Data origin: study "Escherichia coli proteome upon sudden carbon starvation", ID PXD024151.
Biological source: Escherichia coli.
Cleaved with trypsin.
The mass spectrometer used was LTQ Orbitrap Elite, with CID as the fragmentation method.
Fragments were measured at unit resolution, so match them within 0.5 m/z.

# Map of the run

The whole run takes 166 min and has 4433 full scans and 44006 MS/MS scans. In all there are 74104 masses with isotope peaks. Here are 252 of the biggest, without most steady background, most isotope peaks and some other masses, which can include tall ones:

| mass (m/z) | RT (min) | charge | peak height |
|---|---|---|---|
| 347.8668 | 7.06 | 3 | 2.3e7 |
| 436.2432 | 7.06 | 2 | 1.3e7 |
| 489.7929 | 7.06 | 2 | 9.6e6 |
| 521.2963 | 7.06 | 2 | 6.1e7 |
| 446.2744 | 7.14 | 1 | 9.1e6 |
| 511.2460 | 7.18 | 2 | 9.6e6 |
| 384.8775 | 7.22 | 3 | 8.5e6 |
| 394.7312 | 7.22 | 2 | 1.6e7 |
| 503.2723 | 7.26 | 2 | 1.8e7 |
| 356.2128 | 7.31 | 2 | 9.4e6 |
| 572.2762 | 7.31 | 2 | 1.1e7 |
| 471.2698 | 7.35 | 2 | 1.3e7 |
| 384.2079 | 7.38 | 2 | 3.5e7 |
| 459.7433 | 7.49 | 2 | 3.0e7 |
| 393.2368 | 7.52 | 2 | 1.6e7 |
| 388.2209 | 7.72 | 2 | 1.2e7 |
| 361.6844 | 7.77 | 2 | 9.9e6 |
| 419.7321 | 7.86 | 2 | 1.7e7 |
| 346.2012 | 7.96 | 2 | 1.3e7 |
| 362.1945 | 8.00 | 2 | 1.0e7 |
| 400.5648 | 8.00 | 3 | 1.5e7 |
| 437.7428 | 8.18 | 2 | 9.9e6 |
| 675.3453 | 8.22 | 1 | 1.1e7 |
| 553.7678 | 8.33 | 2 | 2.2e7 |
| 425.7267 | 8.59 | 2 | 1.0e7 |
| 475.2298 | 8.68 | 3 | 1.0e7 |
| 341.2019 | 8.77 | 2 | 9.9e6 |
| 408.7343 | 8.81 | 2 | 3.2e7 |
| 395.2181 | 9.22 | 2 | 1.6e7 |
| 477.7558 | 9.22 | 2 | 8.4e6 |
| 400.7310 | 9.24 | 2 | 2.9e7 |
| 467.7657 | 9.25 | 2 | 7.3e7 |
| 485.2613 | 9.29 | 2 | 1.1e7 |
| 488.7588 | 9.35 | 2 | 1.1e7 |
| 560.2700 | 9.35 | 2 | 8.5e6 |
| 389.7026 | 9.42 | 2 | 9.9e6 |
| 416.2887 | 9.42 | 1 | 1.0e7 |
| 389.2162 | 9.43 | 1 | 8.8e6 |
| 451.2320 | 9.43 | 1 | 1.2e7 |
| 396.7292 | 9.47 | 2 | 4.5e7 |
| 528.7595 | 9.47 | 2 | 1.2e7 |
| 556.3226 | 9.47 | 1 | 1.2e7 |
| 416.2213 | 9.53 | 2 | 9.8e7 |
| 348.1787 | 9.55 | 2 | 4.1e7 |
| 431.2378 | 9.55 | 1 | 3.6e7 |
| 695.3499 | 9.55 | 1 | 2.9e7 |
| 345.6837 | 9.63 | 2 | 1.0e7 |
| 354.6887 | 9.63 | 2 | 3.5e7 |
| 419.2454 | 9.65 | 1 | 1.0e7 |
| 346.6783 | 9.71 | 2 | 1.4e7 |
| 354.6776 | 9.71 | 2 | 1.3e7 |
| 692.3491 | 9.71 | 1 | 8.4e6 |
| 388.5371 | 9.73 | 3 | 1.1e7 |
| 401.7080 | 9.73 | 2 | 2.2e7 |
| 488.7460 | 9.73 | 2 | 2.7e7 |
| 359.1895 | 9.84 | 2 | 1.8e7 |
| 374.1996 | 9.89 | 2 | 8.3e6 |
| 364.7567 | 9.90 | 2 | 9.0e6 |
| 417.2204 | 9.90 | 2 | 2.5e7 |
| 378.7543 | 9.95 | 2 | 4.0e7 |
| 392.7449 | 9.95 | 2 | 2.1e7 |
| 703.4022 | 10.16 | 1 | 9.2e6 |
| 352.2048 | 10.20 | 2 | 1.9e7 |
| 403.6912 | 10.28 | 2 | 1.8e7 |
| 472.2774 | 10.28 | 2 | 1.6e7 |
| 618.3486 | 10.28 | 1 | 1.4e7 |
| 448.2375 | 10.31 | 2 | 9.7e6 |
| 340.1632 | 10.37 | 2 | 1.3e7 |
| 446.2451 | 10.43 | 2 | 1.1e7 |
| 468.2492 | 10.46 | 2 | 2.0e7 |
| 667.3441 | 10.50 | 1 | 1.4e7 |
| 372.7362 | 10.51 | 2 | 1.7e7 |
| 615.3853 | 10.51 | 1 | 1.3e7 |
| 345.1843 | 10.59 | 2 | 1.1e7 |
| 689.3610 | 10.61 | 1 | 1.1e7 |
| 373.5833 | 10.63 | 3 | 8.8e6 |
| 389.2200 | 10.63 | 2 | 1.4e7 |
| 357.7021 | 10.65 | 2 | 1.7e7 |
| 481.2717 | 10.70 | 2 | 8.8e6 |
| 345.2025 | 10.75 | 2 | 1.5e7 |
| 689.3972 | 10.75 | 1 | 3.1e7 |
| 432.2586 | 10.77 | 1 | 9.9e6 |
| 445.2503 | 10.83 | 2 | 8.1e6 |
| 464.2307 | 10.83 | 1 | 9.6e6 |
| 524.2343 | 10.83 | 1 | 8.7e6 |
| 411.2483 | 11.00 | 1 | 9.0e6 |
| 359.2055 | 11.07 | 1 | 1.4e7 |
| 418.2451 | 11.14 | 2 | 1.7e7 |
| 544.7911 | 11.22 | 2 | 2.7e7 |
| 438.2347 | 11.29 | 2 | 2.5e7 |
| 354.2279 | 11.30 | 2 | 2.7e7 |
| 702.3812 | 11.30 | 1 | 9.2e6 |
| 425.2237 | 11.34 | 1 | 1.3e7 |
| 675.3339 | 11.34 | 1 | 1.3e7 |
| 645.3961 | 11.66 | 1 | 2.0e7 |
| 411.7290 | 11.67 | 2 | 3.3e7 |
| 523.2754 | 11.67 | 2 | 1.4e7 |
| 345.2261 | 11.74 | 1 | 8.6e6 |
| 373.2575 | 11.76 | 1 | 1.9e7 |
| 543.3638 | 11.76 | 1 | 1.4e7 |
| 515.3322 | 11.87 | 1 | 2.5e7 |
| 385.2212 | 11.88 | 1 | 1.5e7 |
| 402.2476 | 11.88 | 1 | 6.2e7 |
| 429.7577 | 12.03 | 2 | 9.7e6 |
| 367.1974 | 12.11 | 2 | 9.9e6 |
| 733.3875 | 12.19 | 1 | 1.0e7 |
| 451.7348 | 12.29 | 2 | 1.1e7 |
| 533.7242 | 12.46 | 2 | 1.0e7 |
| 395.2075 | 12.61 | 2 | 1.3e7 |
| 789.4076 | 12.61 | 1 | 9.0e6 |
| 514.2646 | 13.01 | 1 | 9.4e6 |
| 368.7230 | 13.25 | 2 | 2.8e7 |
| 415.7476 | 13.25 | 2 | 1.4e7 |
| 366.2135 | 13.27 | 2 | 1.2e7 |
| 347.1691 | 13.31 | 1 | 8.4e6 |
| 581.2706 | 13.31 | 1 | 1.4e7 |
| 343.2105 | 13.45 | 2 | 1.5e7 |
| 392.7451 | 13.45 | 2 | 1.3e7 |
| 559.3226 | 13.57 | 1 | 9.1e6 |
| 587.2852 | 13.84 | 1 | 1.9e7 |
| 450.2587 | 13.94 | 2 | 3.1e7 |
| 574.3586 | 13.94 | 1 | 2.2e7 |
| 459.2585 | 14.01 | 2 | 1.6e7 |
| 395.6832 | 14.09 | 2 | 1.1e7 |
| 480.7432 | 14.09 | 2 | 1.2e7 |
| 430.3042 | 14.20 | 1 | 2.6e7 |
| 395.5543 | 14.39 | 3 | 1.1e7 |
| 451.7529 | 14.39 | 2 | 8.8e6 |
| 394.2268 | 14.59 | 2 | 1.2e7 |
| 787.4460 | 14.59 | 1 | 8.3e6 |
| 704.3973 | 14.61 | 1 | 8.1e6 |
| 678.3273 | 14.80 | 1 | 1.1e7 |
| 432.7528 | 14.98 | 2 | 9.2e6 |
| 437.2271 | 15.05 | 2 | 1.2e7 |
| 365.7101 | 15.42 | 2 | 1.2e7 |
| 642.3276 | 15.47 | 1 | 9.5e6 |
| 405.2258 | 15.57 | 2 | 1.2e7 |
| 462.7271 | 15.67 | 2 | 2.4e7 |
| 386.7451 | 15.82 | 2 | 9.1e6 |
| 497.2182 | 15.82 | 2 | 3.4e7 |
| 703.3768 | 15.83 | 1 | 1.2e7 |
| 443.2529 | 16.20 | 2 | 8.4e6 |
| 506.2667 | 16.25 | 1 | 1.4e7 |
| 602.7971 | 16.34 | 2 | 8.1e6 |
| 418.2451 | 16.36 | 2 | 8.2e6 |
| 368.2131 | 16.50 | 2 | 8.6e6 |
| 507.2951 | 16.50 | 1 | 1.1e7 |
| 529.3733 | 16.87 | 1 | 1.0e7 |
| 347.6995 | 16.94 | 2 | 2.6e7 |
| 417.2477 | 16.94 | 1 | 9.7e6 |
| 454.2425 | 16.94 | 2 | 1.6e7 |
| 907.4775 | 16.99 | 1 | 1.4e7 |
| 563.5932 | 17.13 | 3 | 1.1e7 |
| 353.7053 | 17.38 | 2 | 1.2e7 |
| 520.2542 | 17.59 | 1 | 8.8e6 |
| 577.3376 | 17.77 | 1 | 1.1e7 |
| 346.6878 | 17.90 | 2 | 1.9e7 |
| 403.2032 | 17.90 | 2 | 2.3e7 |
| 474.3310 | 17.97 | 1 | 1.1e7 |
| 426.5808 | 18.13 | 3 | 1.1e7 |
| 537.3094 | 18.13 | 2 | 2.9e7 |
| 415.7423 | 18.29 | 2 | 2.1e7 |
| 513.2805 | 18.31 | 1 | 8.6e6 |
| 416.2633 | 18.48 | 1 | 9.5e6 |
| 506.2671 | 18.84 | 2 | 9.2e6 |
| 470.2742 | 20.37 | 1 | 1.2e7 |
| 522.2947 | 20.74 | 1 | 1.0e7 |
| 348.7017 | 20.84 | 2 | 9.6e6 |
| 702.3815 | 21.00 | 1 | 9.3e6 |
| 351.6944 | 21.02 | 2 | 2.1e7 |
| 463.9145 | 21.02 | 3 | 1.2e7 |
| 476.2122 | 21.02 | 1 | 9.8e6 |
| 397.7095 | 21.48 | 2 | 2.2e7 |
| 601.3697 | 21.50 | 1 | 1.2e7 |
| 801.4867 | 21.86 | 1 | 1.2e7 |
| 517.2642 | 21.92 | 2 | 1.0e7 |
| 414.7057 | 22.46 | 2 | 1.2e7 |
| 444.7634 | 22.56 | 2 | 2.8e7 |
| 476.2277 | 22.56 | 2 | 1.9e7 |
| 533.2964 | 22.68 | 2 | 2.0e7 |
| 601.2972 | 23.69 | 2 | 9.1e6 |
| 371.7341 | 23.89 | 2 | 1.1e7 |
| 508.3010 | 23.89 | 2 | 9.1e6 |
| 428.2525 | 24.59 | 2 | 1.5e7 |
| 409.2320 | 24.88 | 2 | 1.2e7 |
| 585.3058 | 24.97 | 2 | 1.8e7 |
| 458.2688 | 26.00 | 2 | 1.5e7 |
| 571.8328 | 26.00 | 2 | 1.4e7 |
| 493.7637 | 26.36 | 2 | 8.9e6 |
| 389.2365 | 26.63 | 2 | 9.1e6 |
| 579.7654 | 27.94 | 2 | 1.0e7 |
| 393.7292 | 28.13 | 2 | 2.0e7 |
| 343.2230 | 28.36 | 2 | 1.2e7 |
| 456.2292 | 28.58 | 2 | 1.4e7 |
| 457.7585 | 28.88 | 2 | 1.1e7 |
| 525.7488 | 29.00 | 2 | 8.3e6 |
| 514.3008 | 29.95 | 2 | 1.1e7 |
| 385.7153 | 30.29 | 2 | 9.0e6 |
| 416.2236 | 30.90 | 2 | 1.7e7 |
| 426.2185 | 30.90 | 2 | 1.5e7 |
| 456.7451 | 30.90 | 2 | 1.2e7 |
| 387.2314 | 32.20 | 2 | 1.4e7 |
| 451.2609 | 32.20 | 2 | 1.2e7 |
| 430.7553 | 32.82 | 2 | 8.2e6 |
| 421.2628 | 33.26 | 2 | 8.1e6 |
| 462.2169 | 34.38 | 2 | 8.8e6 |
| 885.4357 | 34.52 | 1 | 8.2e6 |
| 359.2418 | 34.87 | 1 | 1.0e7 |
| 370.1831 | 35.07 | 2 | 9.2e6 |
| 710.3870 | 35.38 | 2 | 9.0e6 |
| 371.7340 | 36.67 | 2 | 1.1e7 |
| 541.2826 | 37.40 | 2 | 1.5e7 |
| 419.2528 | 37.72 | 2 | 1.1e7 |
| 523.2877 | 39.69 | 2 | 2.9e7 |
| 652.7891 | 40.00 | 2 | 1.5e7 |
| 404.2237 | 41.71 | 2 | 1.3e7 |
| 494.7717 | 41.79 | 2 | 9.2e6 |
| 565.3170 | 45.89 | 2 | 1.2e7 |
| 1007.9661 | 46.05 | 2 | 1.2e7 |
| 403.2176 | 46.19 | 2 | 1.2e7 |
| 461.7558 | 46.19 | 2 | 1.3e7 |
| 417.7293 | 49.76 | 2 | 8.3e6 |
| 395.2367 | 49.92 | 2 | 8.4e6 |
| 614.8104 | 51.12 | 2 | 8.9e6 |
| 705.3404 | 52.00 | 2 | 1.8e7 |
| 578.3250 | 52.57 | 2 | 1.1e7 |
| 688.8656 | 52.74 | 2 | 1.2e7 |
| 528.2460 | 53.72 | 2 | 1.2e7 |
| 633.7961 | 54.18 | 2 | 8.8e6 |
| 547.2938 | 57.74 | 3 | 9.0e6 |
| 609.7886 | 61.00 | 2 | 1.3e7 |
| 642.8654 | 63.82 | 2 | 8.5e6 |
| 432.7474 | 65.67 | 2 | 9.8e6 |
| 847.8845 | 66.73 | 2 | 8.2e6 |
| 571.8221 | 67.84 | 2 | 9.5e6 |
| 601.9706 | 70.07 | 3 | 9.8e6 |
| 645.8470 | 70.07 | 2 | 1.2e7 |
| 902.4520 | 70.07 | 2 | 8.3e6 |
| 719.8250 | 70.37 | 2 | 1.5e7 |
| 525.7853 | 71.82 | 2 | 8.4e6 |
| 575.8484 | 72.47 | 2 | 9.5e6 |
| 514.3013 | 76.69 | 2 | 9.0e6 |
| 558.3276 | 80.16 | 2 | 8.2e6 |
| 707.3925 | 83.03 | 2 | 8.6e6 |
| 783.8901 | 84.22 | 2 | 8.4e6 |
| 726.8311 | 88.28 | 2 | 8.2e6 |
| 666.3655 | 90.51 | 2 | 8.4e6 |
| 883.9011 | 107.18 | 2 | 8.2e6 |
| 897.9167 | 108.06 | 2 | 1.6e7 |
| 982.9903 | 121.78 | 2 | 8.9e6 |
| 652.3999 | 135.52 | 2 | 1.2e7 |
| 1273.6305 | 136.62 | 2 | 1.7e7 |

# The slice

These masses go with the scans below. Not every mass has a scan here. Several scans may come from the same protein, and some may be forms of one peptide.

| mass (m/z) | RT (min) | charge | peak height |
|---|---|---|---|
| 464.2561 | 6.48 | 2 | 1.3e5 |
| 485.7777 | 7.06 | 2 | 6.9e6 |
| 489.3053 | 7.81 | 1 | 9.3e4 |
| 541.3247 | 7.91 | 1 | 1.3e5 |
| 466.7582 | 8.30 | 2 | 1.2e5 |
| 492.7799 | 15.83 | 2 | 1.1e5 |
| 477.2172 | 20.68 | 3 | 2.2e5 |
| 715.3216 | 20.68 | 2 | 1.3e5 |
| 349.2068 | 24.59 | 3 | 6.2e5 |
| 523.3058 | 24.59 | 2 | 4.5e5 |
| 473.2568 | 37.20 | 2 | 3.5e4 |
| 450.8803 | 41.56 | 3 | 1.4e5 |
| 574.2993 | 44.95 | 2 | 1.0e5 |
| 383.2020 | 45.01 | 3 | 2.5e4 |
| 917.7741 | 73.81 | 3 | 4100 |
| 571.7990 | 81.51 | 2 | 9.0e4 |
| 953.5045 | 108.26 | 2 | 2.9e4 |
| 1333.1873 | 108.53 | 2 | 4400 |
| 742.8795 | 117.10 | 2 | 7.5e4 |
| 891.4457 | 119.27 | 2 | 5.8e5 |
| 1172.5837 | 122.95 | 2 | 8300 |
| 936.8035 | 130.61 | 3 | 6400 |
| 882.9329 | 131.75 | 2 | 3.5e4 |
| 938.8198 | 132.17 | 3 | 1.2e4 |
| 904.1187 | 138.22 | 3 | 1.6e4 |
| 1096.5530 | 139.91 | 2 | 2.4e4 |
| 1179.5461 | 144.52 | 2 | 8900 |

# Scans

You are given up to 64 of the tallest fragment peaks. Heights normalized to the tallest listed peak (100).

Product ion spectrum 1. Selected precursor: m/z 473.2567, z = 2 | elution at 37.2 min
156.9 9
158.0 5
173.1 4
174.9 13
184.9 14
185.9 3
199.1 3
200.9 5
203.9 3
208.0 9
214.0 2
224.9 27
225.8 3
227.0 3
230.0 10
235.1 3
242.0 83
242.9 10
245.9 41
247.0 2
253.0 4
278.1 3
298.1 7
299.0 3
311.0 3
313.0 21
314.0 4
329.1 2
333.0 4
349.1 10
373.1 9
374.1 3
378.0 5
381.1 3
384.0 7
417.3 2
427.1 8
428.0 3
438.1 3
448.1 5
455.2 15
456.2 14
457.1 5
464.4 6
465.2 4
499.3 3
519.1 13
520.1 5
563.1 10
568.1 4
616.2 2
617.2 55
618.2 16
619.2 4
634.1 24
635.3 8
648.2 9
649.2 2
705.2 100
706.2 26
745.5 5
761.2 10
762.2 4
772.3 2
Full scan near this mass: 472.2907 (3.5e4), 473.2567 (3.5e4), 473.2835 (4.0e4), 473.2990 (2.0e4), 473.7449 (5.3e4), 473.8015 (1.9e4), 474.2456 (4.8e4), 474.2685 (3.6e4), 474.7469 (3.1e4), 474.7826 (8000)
Ions assigned: 174.9 = y(1) +R; 245.9 = y(2) +A; 333.0 = y(3) +S; 519.1 = y(5) +GE; 648.2 = y(6) +E; 761.2 = y(7) +L; 184.9 = b(2) +AL; 298.1 = b(3) +L; 427.1 = b(4) +E; 156.9 = a(2) or y(1)-H2O; 520.1 = y(5) isotope; 649.2 = y(6) isotope; 762.2 = y(7) isotope
Rank 1: ALLEGESAR
Assignment confidence: firm, 99%
Source protein: Glc operon transcriptional activator (glcC, P0ACL5)

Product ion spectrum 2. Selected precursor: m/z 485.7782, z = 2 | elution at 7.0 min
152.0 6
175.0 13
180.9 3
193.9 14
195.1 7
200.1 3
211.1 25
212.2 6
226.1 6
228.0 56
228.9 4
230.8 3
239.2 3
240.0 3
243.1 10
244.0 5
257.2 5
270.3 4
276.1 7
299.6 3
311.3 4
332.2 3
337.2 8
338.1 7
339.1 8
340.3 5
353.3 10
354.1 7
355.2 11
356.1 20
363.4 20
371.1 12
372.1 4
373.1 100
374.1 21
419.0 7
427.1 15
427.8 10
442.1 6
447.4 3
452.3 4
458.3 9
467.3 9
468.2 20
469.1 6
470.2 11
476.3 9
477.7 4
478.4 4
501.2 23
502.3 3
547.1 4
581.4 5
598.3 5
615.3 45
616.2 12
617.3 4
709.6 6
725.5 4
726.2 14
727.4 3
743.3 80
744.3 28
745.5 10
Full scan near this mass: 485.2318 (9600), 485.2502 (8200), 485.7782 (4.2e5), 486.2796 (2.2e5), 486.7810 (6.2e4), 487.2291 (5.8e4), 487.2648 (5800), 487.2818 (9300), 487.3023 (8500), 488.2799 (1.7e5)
Ions assigned: 175.0 = y(1) +R; 276.1 = y(2) +T; 373.1 = y(3) +P; 501.2 = y(4) +K; 615.3 = y(5) +N; 743.3 = y(6) +Q; 228.0 = b(2) +VQ; 356.1 = b(3) +Q; 470.2 = b(4) +N; 211.1 = b(2)-NH3; 339.1 = b(3)-NH3; 200.1 = a(2); 442.1 = a(4); 374.1 = y(3) isotope; 502.3 = y(4) isotope; 616.2 = y(5) isotope; 744.3 = y(6) isotope
Rank 1: VQQNKPTR
Assignment confidence: firm, 99%
Source protein: Large ribosomal subunit protein bL32 (rpmF, P0A7N5)

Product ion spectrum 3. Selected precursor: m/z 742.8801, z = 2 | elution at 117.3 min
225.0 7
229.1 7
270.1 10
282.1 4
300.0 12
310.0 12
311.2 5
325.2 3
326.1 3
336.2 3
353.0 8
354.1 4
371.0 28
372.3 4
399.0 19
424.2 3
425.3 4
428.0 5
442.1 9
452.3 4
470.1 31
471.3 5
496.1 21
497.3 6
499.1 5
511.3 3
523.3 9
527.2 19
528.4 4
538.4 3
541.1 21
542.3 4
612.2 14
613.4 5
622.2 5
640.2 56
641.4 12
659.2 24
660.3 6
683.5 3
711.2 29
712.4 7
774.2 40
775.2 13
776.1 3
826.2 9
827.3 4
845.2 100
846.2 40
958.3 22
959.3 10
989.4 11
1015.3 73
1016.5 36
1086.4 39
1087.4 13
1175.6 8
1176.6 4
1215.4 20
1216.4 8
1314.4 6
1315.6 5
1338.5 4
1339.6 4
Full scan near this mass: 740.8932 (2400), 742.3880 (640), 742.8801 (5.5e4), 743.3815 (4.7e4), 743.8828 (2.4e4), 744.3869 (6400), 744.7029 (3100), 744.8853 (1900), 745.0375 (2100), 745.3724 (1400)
Ions assigned: 310.0 = y(2) +YK; 496.1 = y(3) +W; 659.2 = y(4) +Y; 774.2 = y(5) +D; 845.2 = y(6) +A; 958.3 = y(7) +I; 1015.3 = y(8) +G; 1086.4 = y(9) +A; 1215.4 = y(10) +E; 1314.4 = y(11) +V; 270.1 = b(3) +VAV; 399.0 = b(4) +E; 470.1 = b(5) +A; 527.2 = b(6) +G; 640.2 = b(7) +I; 711.2 = b(8) +A; 826.2 = b(9) +D; 989.4 = b(10) +Y; 1175.6 = b(11) +W; 1338.5 = b(12) +Y; 622.2 = b(7)-H2O; 371.0 = a(4); 442.1 = a(5); 612.2 = a(7); 471.3 = b(5) isotope; 497.3 = y(3) isotope; 528.4 = b(6) isotope; 641.4 = b(7) isotope; 660.3 = y(4) isotope; 775.2 = y(5) isotope; 846.2 = y(6) isotope; 959.3 = y(7) isotope; 1016.5 = y(8) isotope; 1087.4 = y(9) isotope; 1176.6 = b(11) isotope; 1216.4 = y(10) isotope; 1339.6 = b(12) isotope
Rank 1: VAVEAGIADYWYK
Assignment confidence: firm, 99%
Source protein: Transketolase 1 (tktA, P27302) (or a close relative)

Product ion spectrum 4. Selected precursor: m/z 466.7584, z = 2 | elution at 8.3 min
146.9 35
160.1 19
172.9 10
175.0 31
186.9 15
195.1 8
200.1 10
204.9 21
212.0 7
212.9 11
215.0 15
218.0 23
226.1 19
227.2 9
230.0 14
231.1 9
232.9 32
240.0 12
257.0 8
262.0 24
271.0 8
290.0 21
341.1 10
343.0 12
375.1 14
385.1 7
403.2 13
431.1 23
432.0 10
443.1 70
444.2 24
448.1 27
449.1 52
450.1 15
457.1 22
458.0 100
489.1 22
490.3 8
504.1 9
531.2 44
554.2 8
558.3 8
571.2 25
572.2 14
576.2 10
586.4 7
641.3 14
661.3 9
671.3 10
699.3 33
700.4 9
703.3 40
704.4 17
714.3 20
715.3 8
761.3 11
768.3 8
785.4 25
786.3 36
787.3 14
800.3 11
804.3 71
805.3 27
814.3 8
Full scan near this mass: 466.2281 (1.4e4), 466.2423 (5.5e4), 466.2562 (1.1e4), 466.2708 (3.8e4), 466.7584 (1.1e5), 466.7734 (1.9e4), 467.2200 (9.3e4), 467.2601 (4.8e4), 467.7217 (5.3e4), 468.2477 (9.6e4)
Ions assigned: 146.9 = y(1) +K; 262.0 = y(2) +D; 375.1 = y(3) +L; 504.1 = y(4) +E; 703.3 = y(6) +AQ; 804.3 = y(7) +T; 230.0 = b(2) +KT; 558.3 = b(5) +AQE; 671.3 = b(6) +L; 786.3 = b(7) +D; 212.0 = b(2)-H2O; 768.3 = b(7)-H2O; 458.0 = precursor-H2O++; 704.4 = y(6) isotope; 805.3 = y(7) isotope
Rank 1: KTAQELDK
Assignment confidence: firm, 99%
Source protein: PTS system fructose-specific EIIB'BC component (fruA, P20966)

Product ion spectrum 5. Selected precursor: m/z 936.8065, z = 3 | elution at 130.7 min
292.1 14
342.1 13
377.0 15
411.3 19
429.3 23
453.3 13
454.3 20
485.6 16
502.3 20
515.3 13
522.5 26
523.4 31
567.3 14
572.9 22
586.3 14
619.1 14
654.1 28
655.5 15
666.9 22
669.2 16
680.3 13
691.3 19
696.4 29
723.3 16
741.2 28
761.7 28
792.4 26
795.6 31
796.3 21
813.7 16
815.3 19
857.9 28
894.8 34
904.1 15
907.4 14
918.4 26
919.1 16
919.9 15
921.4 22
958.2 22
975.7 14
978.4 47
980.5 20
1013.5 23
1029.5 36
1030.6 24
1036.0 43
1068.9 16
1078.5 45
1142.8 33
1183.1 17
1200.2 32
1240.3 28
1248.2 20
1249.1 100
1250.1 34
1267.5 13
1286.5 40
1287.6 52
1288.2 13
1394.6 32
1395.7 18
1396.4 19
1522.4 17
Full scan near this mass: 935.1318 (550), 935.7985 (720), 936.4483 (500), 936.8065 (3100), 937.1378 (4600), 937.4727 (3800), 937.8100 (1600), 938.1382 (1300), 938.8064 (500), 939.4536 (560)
Ions assigned: 696.4 = y(6); 795.6 = y(7) +V; 1029.5 = y(9) +AY; 515.3 = y(9)++; 1142.8 = y(10) +L; 857.9 = y(16)++; 1078.5 = y(20)++; 1200.2 = y(22)++ +LM; 1249.1 = y(23)++ +P; 523.4 = b(5); 741.2 = b(7) +MS; 1394.6 = b(13); 723.3 = b(7)-H2O; 1030.6 = y(9) isotope; 1395.7 = b(13) isotope
Rank 1: SPQPLMSPAWSPDGSKLAYVTFESGR
Assignment confidence: good, 90%
Source protein: Tol-Pal system protein TolB (tolB, P0A857)

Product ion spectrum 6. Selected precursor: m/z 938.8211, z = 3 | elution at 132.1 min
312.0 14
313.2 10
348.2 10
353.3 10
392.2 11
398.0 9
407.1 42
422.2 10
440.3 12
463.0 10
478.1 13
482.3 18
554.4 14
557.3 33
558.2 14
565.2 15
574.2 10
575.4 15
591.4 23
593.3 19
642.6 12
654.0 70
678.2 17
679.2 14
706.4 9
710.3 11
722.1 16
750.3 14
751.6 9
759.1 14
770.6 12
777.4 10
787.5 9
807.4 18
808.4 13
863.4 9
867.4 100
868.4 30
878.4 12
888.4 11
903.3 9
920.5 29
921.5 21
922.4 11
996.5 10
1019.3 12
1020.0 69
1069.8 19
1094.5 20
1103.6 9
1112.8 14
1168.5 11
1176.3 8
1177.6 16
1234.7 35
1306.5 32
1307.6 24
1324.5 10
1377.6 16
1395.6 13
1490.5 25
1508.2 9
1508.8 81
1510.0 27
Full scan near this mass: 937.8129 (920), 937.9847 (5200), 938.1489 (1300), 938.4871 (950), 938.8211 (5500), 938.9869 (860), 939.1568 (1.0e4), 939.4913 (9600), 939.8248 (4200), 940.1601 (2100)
Ions assigned: 557.3 = y(4); 770.6 = y(6) +NV; 867.4 = y(7) +P; 1094.5 = y(9) +VK; 1306.5 = y(11) +PD; 654.0 = y(11)++; 710.3 = y(12)++ +I; 1020.0 = y(18)++; 1112.8 = y(20)++ +SV; 348.2 = b(3) +AIY; 463.0 = b(4) +D; 591.4 = b(5) +Q; 678.2 = b(6) +S; 777.4 = b(7) +V; 1395.6 = b(13); 1508.8 = b(14) +I; 574.2 = b(5)-NH3; 888.4 = b(8)-H2O; 1377.6 = b(13)-H2O; 558.2 = y(4) isotope; 868.4 = y(7) isotope; 1307.6 = y(11) isotope; 1510.0 = b(14) isotope
Rank 1: AIYDQSVESDSSLIPDVKPNVPWVR
Assignment confidence: firm, 99%
Source protein: Uncharacterized protein YdhJ (ydhJ, P76185)

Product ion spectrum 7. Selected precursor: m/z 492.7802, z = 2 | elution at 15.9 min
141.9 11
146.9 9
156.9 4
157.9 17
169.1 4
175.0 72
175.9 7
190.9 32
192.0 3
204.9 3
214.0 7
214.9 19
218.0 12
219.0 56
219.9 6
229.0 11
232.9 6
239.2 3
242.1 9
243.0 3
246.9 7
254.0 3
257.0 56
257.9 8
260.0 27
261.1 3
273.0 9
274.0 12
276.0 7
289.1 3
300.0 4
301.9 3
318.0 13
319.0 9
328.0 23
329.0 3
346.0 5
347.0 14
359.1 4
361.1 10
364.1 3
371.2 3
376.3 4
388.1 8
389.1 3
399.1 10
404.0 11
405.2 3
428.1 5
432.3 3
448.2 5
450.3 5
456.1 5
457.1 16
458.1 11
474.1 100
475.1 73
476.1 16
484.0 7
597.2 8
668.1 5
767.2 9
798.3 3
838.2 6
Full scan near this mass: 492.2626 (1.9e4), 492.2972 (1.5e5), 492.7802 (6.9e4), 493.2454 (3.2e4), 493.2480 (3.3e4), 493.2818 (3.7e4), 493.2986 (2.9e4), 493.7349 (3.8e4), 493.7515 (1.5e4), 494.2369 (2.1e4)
Ions assigned: 146.9 = y(1) +K; 218.0 = y(2) +A; 388.1 = y(4) +AV; 597.2 = b(5); 767.2 = b(7) +AV; 371.2 = y(4)-NH3; 389.1 = y(4) isotope
Rank 1: RPEVDAVAK
Assignment confidence: good, 90%
Source protein: PTS system fructose-specific EIIB'BC component (fruA, P20966)

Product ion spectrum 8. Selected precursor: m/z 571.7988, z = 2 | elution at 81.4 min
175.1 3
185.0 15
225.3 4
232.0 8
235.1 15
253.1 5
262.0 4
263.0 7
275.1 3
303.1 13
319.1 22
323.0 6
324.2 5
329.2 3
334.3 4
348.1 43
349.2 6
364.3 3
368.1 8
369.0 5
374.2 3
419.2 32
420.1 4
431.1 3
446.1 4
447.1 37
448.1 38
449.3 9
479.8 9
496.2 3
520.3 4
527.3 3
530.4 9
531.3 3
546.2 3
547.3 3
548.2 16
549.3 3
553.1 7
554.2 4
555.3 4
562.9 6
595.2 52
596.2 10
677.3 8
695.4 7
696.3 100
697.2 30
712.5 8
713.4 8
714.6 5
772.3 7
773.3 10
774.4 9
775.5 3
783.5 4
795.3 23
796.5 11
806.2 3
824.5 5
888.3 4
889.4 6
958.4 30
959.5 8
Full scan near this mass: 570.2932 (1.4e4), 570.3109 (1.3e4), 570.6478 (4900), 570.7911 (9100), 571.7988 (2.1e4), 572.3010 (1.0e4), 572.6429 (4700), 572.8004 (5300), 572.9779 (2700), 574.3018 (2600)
Ions assigned: 175.1 = y(1) +R; 232.0 = y(2) +G; 319.1 = y(3) +S; 448.1 = y(4) +E; 595.2 = y(5) +F; 696.3 = y(6) +T; 795.3 = y(7) +V; 958.4 = y(8) +Y; 479.8 = y(8)++; 185.0 = b(2) +LA; 348.1 = b(3) +Y; 447.1 = b(4) +V; 548.2 = b(5) +T; 695.4 = b(6) +F; 824.5 = b(7) +E; 431.1 = y(4)-NH3; 677.3 = b(6)-H2O; 419.2 = a(4); 449.3 = y(4) isotope; 549.3 = b(5) isotope; 596.2 = y(5) isotope; 697.2 = y(6) isotope; 959.5 = y(8) isotope
Rank 1: LAYVTFESGR
Assignment confidence: firm, 99%
Source protein: Tol-Pal system protein TolB (tolB, P0A857)

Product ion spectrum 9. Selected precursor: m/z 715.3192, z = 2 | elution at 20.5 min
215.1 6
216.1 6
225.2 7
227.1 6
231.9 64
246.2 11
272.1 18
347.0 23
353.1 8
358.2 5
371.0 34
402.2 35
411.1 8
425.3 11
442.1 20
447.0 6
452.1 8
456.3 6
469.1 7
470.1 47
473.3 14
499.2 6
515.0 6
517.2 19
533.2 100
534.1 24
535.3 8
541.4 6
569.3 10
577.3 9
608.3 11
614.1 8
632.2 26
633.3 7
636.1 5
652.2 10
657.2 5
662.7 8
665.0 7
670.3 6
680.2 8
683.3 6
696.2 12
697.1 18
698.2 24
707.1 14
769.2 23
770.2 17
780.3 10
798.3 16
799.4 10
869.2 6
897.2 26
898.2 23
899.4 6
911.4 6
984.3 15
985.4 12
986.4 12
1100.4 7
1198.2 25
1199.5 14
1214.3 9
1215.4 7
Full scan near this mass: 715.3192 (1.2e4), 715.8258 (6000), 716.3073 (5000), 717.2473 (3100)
Ions assigned: 231.9 = y(2) +GR; 347.0 = y(3) +D; 533.2 = y(5) +SV; 632.2 = y(6) +V; 769.2 = y(7) +H; 1100.4 = y(10) +DSE; 1214.3 = y(11) +N; 798.3 = b(7); 897.2 = b(8) +V; 984.3 = b(9) +S; 1198.2 = b(11) +VD; 662.7 = y(12)-H2O++; 515.0 = b(5)-NH3; 869.2 = a(8); 534.1 = y(5) isotope; 633.3 = y(6) isotope; 799.4 = b(7) isotope; 1215.4 = y(11) isotope
Rank 1: SQNDSEHVSVDGR
Assignment confidence: good, 90%
Source protein: Uncharacterized protein YodD (yodD, P64519)

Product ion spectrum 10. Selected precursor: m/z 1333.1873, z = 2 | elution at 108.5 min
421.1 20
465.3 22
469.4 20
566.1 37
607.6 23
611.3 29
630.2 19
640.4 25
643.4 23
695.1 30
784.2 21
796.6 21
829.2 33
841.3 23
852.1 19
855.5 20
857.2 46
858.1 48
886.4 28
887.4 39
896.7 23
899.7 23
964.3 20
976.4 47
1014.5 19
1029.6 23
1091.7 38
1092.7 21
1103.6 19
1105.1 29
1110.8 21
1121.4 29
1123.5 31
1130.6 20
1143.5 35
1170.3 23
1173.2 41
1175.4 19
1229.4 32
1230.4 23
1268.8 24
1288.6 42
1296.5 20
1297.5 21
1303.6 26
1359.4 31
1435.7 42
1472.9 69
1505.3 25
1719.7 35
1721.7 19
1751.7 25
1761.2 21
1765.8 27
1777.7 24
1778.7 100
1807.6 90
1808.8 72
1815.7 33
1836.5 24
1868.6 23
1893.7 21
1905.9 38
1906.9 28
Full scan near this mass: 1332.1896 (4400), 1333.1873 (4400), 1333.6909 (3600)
Ions assigned: 887.4 = y(10); 1143.5 = y(13) +GAK; 1359.4 = y(15) +ES; 1472.9 = y(16) +I; 1807.6 = y(19) +SFT; 1110.8 = y(23)++; 630.2 = b(6); 857.2 = b(8) +KV; 1091.7 = b(10) +SF; 1777.7 = b(17); 1123.5 = b(23)++; 1173.2 = b(24)++ +V; 852.1 = y(18)-H2O++; 1288.6 = b(12)-NH3; 1175.4 = b(11)-NH3 or y(24)++; 1092.7 = b(10) isotope; 1808.8 = y(19) isotope
Rank 1: SLDEGQKVSFTIESGAKGPAAGN[Deamidated]VTSL at M+1
Assignment confidence: speculative, 35%
Other possibilities: SLDEGQ[Deamidated]KVSFTIESGAKGPAAGNVTSL at M+1, speculative, 20%
Source protein: Cold shock protein CspA (cspA, P0A9Y1), if the peptide is right

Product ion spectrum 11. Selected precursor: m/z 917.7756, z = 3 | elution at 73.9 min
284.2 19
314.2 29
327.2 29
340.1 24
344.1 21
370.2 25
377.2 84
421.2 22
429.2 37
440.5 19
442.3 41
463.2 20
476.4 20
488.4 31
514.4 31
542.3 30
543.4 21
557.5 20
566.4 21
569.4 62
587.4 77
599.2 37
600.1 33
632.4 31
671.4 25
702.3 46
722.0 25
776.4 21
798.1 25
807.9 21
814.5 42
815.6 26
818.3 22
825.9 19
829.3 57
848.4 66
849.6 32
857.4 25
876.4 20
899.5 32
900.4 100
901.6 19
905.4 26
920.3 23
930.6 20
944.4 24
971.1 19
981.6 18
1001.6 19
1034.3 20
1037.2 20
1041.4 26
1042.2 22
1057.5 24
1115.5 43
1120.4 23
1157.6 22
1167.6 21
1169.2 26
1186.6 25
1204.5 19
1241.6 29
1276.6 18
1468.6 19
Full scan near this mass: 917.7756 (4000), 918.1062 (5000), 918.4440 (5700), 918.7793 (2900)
Ions assigned: none
Rank 1: no peptide assigned

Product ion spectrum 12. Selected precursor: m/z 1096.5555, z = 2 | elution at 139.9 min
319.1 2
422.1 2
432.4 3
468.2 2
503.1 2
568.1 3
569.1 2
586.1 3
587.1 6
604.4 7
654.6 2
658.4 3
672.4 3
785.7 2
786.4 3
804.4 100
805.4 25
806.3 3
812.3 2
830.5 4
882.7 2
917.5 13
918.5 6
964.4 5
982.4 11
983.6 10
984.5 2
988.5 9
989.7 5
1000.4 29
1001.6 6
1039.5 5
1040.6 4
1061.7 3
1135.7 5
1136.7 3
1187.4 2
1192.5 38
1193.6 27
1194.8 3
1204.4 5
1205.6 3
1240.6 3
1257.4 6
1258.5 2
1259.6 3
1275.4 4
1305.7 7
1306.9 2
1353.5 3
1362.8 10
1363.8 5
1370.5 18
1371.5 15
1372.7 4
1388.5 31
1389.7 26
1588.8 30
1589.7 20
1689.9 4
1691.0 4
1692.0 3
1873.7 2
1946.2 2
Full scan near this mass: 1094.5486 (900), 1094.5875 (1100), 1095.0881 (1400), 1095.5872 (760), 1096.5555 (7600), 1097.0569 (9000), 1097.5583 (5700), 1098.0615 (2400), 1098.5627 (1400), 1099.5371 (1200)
Ions assigned: 319.1 = y(3) +ATK; 432.4 = y(4) +L; 804.4 = y(7) +PFQ; 917.5 = y(8) +I; 988.5 = y(9) +A; 1135.7 = y(10) +F; 1192.5 = y(11) +G; 1305.7 = y(12) +I; 1362.8 = y(13) +G; 1588.8 = y(15) +PE; 1689.9 = y(16) +T; 503.1 = b(5); 1000.4 = b(10); 1204.4 = b(12) +GF; 1388.5 = b(14) +AI; 786.4 = y(7)-H2O; 586.1 = b(6)-H2O; 587.1 = b(6)-NH3; 812.3 = b(8)-H2O; 982.4 = b(10)-H2O; 1039.5 = b(11)-H2O; 1187.4 = b(12)-NH3; 1257.4 = b(13)-H2O; 1370.5 = b(14)-H2O; 805.4 = y(7) isotope; 918.5 = y(8) isotope; 989.7 = y(9) isotope; 1001.6 = b(10) isotope; 1040.6 = b(11)-H2O isotope; 1136.7 = y(10) isotope; 1193.6 = y(11) isotope; 1363.8 = y(13) isotope; 1389.7 = b(14) isotope; 1589.7 = y(15) isotope; 1691.0 = y(16) isotope
Rank 1: SNDGETPEGIGFAIPFQLATK
Assignment confidence: firm, 99%
Source protein: Serine endoprotease DegS (degS, P0AEE4)

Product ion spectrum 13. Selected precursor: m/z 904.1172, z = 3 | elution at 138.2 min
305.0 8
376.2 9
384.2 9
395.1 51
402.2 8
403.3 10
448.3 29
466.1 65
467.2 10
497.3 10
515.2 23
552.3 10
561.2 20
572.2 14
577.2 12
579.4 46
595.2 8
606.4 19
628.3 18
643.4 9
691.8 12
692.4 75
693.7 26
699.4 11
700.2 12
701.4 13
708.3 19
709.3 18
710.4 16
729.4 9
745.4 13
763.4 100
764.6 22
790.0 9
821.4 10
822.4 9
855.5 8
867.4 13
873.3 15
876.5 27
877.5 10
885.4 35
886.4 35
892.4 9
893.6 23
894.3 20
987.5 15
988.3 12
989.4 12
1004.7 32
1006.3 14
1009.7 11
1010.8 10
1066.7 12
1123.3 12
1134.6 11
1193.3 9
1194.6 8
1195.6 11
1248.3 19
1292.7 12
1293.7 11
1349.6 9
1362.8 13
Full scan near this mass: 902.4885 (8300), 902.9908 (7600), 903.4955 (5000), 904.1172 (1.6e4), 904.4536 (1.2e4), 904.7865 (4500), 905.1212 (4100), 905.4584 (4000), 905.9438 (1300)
Ions assigned: 395.1 = y(3) +TM[Oxidation]K; 466.1 = y(4) +A; 579.4 = y(5) +I; 692.4 = y(6) +L; 763.4 = y(7) +A; 876.5 = y(8) +L; 1004.7 = y(9) +Q; 595.2 = b(5); 1006.3 = b(9); 1134.6 = b(10) +K; 1066.7 = b(19)++; 1123.3 = b(20)++ +I; 561.2 = y(5)-H2O; 893.6 = y(16)-H2O++; 577.2 = b(5)-H2O; 467.2 = y(4) isotope; 764.6 = y(7) isotope; 877.5 = y(8) isotope
Rank 1: SDNDYAQLVKDVNDEQLALIATM[Oxidation]K
Assignment confidence: firm, 99%
Source protein: Xaa-Pro dipeptidase (pepQ, P21165)

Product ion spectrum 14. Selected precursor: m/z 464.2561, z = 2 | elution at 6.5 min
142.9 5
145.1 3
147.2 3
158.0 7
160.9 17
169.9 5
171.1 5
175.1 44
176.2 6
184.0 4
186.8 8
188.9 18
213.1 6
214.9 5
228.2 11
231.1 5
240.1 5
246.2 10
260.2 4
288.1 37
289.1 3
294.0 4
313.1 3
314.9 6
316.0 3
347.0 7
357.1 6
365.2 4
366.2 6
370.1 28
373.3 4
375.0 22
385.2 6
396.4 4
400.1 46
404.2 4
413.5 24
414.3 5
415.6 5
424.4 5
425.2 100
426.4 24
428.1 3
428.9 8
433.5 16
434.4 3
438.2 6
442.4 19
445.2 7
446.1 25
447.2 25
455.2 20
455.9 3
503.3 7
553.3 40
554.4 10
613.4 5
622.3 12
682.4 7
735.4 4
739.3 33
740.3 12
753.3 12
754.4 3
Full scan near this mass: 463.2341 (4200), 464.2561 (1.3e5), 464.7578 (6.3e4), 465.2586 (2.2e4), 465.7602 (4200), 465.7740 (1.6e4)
Ions assigned: 175.1 = y(1) +R; 288.1 = y(2) +L; 425.2 = y(3) +H; 553.3 = y(4) +K; 682.4 = y(5) +E; 739.3 = y(6) +G; 370.1 = y(6)++; 413.5 = y(7)++ +S; 188.9 = b(2) +TS; 246.2 = b(3) +G; 375.0 = b(4) +E; 503.3 = b(5) +K; 753.3 = b(7) +HL; 158.0 = y(1)-NH3; 171.1 = b(2)-H2O; 228.2 = b(3)-H2O; 357.1 = b(4)-H2O; 622.3 = b(6)-H2O; 735.4 = b(7)-H2O; 160.9 = a(2); 455.2 = precursor-H2O++; 554.4 = y(4) isotope; 740.3 = y(6) isotope; 754.4 = b(7) isotope
Rank 1: TSGEKHLR
Assignment confidence: firm, 99%
Source protein: Large ribosomal subunit protein bL32 (rpmF, P0A7N5)

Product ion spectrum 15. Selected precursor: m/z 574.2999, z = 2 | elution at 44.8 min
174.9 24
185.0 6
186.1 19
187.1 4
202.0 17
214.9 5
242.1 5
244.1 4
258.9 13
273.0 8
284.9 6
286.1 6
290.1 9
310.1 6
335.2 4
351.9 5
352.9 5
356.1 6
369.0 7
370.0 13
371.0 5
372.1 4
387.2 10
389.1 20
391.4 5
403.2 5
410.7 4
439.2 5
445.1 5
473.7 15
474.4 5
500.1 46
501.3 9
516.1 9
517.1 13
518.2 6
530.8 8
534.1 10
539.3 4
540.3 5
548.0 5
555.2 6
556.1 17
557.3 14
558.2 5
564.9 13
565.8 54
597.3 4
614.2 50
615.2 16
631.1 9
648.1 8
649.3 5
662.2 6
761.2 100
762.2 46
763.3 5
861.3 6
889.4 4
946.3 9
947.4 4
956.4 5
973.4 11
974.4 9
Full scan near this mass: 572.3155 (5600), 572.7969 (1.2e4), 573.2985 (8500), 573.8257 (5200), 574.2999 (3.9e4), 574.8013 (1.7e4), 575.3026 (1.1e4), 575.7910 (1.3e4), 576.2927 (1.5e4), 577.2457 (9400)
Ions assigned: 174.9 = y(1) +R; 290.1 = y(2) +D; 403.2 = y(3) +L; 500.1 = y(4) +P; 614.2 = y(5) +N; 761.2 = y(6) +F; 889.4 = y(7) +K; 445.1 = y(7)++; 946.3 = y(8) +G; 473.7 = y(8)++; 202.0 = b(2) +NS; 258.9 = b(3) +G; 387.2 = b(4) +K; 534.1 = b(5) +F; 648.1 = b(6) +N; 973.4 = b(9) +PLD; 273.0 = y(2)-NH3; 597.3 = y(5)-NH3; 185.0 = b(2)-NH3; 242.1 = b(3)-NH3; 369.0 = b(4)-H2O; 370.0 = b(4)-NH3; 516.1 = b(5)-H2O; 631.1 = b(6)-NH3; 956.4 = b(9)-NH3; 517.1 = b(5)-NH3 or y(9)++; 615.2 = y(5) isotope; 762.2 = y(6) isotope; 947.4 = y(8) isotope
Rank 1: NSGKFNPLDR
Assignment confidence: firm, 99%
Source protein: Tol-Pal system protein TolB (tolB, P0A857)

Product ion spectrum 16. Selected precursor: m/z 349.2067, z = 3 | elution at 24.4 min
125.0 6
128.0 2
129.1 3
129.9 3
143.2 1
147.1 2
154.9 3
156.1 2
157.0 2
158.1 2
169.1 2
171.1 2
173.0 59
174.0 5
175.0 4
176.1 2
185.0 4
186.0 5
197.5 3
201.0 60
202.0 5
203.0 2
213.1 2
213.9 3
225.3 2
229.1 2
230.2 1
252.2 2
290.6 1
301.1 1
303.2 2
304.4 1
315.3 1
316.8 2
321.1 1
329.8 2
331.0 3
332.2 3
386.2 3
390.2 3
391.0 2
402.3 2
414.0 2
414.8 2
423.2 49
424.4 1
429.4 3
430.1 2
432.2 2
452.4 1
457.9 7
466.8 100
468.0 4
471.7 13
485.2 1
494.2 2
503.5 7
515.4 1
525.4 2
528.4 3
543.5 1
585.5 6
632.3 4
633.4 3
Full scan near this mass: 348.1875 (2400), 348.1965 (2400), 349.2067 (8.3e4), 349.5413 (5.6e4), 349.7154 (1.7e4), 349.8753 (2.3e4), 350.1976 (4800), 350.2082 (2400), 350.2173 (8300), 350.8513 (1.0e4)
Ions assigned: 390.2 = y(3) +SKR; 632.3 = y(5) +EL; 423.2 = y(7)++ +NV; 466.8 = y(8)++ +S; 201.0 = b(2) +IS; 414.0 = b(4) +NV; 173.0 = a(2)
Rank 1: ISNVELSKR
Assignment confidence: firm, 99%
Source protein: Leucine-responsive regulatory protein (lrp, P0ACJ2)

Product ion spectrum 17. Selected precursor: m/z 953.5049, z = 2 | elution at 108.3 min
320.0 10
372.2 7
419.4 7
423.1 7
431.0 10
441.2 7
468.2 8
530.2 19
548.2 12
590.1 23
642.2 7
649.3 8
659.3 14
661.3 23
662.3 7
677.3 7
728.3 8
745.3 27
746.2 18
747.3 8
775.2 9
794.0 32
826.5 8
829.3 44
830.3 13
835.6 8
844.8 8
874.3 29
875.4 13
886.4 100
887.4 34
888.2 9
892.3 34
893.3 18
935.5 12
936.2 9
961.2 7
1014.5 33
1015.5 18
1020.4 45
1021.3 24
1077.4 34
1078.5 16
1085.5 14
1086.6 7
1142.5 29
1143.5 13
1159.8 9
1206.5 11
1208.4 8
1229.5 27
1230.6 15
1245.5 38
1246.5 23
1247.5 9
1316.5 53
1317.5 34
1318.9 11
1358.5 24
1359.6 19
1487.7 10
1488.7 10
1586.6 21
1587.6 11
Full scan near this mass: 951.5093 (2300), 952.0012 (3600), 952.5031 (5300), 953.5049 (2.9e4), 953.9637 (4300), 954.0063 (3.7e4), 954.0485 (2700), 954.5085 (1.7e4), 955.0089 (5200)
Ions assigned: 320.0 = y(3) +TSL; 590.1 = y(6) +GNV; 661.3 = y(7) +A; 829.3 = y(9) +PA; 886.4 = y(10) +G; 1014.5 = y(11) +K; 1085.5 = y(12) +A; 1142.5 = y(13) +G; 1229.5 = y(14) +S; 1358.5 = y(15) +E; 548.2 = b(5); 677.3 = b(6) +E; 892.3 = b(9) +SGA; 1020.4 = b(10) +K; 1077.4 = b(11) +G; 1245.5 = b(13) +PA; 1316.5 = b(14) +A; 1487.7 = b(16) +GN; 1586.6 = b(17) +V; 794.0 = b(17)++; 530.2 = b(5)-H2O; 874.3 = b(9)-H2O; 649.3 = a(6); 659.3 = b(6)-H2O or b(14)++; 662.3 = y(7) isotope; 830.3 = y(9) isotope; 875.4 = b(9)-H2O isotope; 887.4 = y(10) isotope; 893.3 = b(9) isotope; 1015.5 = y(11) isotope; 1021.3 = b(10) isotope; 1078.5 = b(11) isotope; 1086.6 = y(12) isotope; 1143.5 = y(13) isotope; 1230.6 = y(14) isotope; 1246.5 = b(13) isotope; 1317.5 = b(14) isotope; 1359.6 = y(15) isotope; 1488.7 = b(16) isotope; 1587.6 = b(17) isotope
Rank 1: VSFTIESGAKGPAAGNVTSL
Assignment confidence: firm, 99%
Source protein: Cold shock protein CspA (cspA, P0A9Y1)

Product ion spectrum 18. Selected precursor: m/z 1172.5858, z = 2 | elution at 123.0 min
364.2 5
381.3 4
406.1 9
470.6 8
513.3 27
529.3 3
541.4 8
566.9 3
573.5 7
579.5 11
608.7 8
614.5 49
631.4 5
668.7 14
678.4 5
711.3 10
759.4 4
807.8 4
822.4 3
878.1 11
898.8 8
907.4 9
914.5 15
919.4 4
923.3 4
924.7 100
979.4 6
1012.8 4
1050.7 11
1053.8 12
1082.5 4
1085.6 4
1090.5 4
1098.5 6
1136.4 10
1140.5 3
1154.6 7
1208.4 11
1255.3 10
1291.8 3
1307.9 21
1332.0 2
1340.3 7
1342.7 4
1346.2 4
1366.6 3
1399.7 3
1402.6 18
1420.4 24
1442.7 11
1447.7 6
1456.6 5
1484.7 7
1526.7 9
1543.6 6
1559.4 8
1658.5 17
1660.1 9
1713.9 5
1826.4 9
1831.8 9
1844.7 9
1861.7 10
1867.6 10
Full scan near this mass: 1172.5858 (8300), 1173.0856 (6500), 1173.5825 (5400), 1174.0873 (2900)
Ions assigned: 513.3 = y(4); 924.7 = y(8); 1053.8 = y(9) +E; 1140.5 = y(10) +S; 1844.7 = y(17); 1291.8 = b(13); 1420.4 = b(14) +E; 1831.8 = b(18); 907.4 = y(8)-NH3; 1402.6 = b(14)-H2O; 1713.9 = b(17)-NH3; 614.5 = y(5) or y(11)++
Rank 1: DAELASVVSNMSSEPNVTPQIR
Assignment confidence: good, 90%
Source protein: Inner membrane protein YccS (yccS, P75870)

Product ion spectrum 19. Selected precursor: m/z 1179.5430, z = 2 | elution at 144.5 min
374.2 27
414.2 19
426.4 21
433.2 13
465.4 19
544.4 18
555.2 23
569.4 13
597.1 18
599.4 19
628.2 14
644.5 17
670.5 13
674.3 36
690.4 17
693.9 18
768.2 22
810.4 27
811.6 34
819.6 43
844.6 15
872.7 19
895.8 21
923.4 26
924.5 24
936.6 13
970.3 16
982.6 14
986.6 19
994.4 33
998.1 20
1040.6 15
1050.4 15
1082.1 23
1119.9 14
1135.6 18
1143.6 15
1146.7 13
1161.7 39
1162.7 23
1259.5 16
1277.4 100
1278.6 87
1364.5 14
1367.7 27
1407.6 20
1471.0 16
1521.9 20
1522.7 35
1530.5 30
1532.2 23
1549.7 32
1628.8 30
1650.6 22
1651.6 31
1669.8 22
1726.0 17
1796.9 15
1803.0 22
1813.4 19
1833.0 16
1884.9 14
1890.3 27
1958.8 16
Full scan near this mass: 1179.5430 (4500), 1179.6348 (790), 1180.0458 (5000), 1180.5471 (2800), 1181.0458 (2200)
Ions assigned: 810.4 = y(7); 923.4 = y(8) +L; 994.4 = y(9) +A; 1277.4 = y(11) +PW; 426.4 = b(4); 690.4 = b(6) +TY; 1364.5 = b(11); 1259.5 = y(11)-H2O; 1530.5 = b(13)-H2O; 1407.6 = a(12); 1278.6 = y(11) isotope
Rank 1: [Gln->pyro-Glu]-QSVQTYFDEPWALTYANADR
Assignment confidence: good, 90%
Source protein: Chromosome partition protein MukF (mukF, P60293)

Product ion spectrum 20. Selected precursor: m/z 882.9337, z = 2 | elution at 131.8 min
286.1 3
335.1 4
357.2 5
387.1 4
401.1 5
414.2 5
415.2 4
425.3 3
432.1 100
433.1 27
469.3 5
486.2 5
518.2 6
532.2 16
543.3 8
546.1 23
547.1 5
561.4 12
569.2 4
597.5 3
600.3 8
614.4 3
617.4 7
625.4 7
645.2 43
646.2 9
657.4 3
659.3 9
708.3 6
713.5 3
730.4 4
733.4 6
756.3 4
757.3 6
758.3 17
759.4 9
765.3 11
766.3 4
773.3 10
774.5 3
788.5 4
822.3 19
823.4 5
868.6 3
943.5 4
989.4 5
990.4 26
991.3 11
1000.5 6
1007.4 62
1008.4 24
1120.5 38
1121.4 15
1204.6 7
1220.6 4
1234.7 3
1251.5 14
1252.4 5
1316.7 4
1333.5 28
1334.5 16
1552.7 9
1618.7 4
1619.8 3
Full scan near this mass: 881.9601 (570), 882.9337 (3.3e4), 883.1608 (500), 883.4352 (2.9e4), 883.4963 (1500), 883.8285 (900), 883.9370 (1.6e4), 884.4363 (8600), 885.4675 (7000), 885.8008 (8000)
Ions assigned: 335.1 = y(3) +GMK; 432.1 = y(4) +P; 708.3 = y(6) +FE; 765.3 = y(7) +G; 822.3 = y(8) +G; 1007.4 = y(10) +QG; 1120.5 = y(11) +I; 1251.5 = y(12) +M; 1552.7 = y(15) +N[Ammonia-loss]GF; 645.2 = b(6); 758.3 = b(7) +I; 943.5 = b(9) +QG; 1000.5 = b(10) +G; 1204.6 = b(12) +GF; 1333.5 = b(13) +E; 1618.7 = b(16) +PGM; 414.2 = y(4)-H2O; 989.4 = y(10)-H2O; 990.4 = y(10)-NH3; 486.2 = a(5); 730.4 = a(7); 433.1 = y(4) isotope; 646.2 = b(6) isotope; 759.4 = b(7) isotope; 766.3 = y(7) isotope; 823.4 = y(8) isotope; 991.3 = y(10)-NH3 isotope; 1008.4 = y(10) isotope; 1121.4 = y(11) isotope; 1252.4 = y(12) isotope; 1334.5 = b(13) isotope; 1619.8 = b(16) isotope
Rank 1: VIN[Ammonia-loss]GFMIQGGGFEPGMK
Assignment confidence: fair, 70%
Source protein: Peptidyl-prolyl cis-trans isomerase B (ppiB, P23869), if the peptide is right

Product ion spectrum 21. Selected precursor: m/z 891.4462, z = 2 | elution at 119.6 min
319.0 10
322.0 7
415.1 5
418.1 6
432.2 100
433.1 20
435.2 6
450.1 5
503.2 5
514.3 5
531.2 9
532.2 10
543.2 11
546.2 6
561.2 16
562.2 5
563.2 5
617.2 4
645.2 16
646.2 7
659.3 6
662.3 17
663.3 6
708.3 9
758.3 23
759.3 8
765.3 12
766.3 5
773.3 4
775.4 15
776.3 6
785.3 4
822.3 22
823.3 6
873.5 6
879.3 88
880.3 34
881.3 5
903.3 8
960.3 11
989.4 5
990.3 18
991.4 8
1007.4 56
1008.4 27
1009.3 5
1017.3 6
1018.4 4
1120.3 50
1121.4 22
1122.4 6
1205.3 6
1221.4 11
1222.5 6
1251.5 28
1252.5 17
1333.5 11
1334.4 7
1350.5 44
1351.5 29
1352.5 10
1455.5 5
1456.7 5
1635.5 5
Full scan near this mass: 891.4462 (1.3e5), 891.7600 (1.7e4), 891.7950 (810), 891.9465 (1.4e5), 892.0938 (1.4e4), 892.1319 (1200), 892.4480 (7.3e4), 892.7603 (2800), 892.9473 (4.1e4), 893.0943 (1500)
Ions assigned: 432.2 = y(4); 561.2 = y(5) +E; 708.3 = y(6) +F; 765.3 = y(7) +G; 822.3 = y(8) +G; 879.3 = y(9) +G; 1007.4 = y(10) +Q; 1120.3 = y(11) +I; 1251.5 = y(12) +M; 1455.5 = y(14) +GF; 785.3 = y(15)++ +N; 531.2 = b(5); 662.3 = b(6) +M; 775.4 = b(7) +I; 903.3 = b(8) +Q; 960.3 = b(9) +G; 1017.3 = b(10) +G; 1221.4 = b(12) +GF; 1350.5 = b(13) +E; 415.1 = y(4)-NH3; 543.2 = y(5)-H2O; 990.3 = y(10)-NH3; 617.2 = y(12)-H2O++; 514.3 = b(5)-NH3; 645.2 = b(6)-NH3; 758.3 = b(7)-NH3; 1333.5 = b(13)-NH3; 503.2 = a(5); 433.1 = y(4) isotope; 562.2 = y(5) isotope; 646.2 = b(6)-NH3 isotope; 663.3 = b(6) isotope; 759.3 = b(7)-NH3 isotope; 766.3 = y(7) isotope; 776.3 = b(7) isotope; 823.3 = y(8) isotope; 880.3 = y(9) isotope; 991.4 = y(10)-NH3 isotope; 1008.4 = y(10) isotope; 1018.4 = b(10) isotope; 1121.4 = y(11) isotope; 1222.5 = b(12) isotope; 1252.5 = y(12) isotope; 1334.4 = b(13)-NH3 isotope; 1351.5 = b(13) isotope
Rank 1: VINGFMIQGGGFEPGMK
Assignment confidence: firm, 99%
Source protein: Peptidyl-prolyl cis-trans isomerase B (ppiB, P23869)

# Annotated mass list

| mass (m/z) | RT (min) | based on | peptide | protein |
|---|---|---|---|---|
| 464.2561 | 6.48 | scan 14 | TSGEKHLR | rpmF |
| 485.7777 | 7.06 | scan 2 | VQQNKPTR | rpmF |
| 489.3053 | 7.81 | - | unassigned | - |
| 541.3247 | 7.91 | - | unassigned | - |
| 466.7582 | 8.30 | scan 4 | KTAQELDK | fruA |
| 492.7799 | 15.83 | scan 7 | RPEVDAVAK | fruA |
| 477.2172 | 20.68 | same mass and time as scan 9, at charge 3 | SQNDSEHVSVDGR | yodD |
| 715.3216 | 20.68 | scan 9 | SQNDSEHVSVDGR | yodD |
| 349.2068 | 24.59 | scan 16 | ISNVELSKR | lrp |
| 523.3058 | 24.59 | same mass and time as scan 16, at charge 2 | ISNVELSKR | lrp |
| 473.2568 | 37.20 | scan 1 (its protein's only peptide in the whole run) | ALLEGESAR | glcC (rests on one peptide) |
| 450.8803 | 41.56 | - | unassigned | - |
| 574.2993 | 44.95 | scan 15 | NSGKFNPLDR | tolB |
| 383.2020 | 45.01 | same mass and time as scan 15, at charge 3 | NSGKFNPLDR | tolB |
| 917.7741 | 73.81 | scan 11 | unassigned | - |
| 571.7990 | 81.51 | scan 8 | LAYVTFESGR | tolB |
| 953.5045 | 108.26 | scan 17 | VSFTIESGAKGPAAGNVTSL | cspA |
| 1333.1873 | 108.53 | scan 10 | SLDEGQKVSFTIESGAKGPAAGN[Deamidated]VTSL at M+1 (only a guess) | cspA, if the peptide is right |
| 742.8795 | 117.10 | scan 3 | VAVEAGIADYWYK | tktA (or a close relative) |
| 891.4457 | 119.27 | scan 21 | VINGFMIQGGGFEPGMK | ppiB |
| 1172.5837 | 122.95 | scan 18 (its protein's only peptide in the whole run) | DAELASVVSNMSSEPNVTPQIR | yccS (rests on one peptide) |
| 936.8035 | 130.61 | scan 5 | SPQPLMSPAWSPDGSKLAYVTFESGR | tolB |
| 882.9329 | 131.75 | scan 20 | VIN[Ammonia-loss]GFMIQGGGFEPGMK (uncertain) | ppiB, if the peptide is right |
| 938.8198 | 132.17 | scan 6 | AIYDQSVESDSSLIPDVKPNVPWVR | ydhJ |
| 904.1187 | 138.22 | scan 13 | SDNDYAQLVKDVNDEQLALIATM[Oxidation]K | pepQ |
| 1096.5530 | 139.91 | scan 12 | SNDGETPEGIGFAIPFQLATK | degS |
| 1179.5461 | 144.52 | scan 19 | [Gln->pyro-Glu]-QSVQTYFDEPWALTYANADR | mukF |

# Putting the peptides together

- Scans 2 and 14: 2 peptides of Large ribosomal subunit protein bL32 (rpmF, P0A7N5). These scans cover residues 3-10 and 33-40 of its 57 residues.
- Scans 4 and 7: 2 peptides of PTS system fructose-specific EIIB'BC component (fruA, P20966). These scans cover residues 191-198 and 553-561 of its 563 residues.
- Scans 5, 8 and 15: 3 peptides of Tol-Pal system protein TolB (tolB, P0A857). These scans cover residues 64-73 and 198-223 of its 430 residues.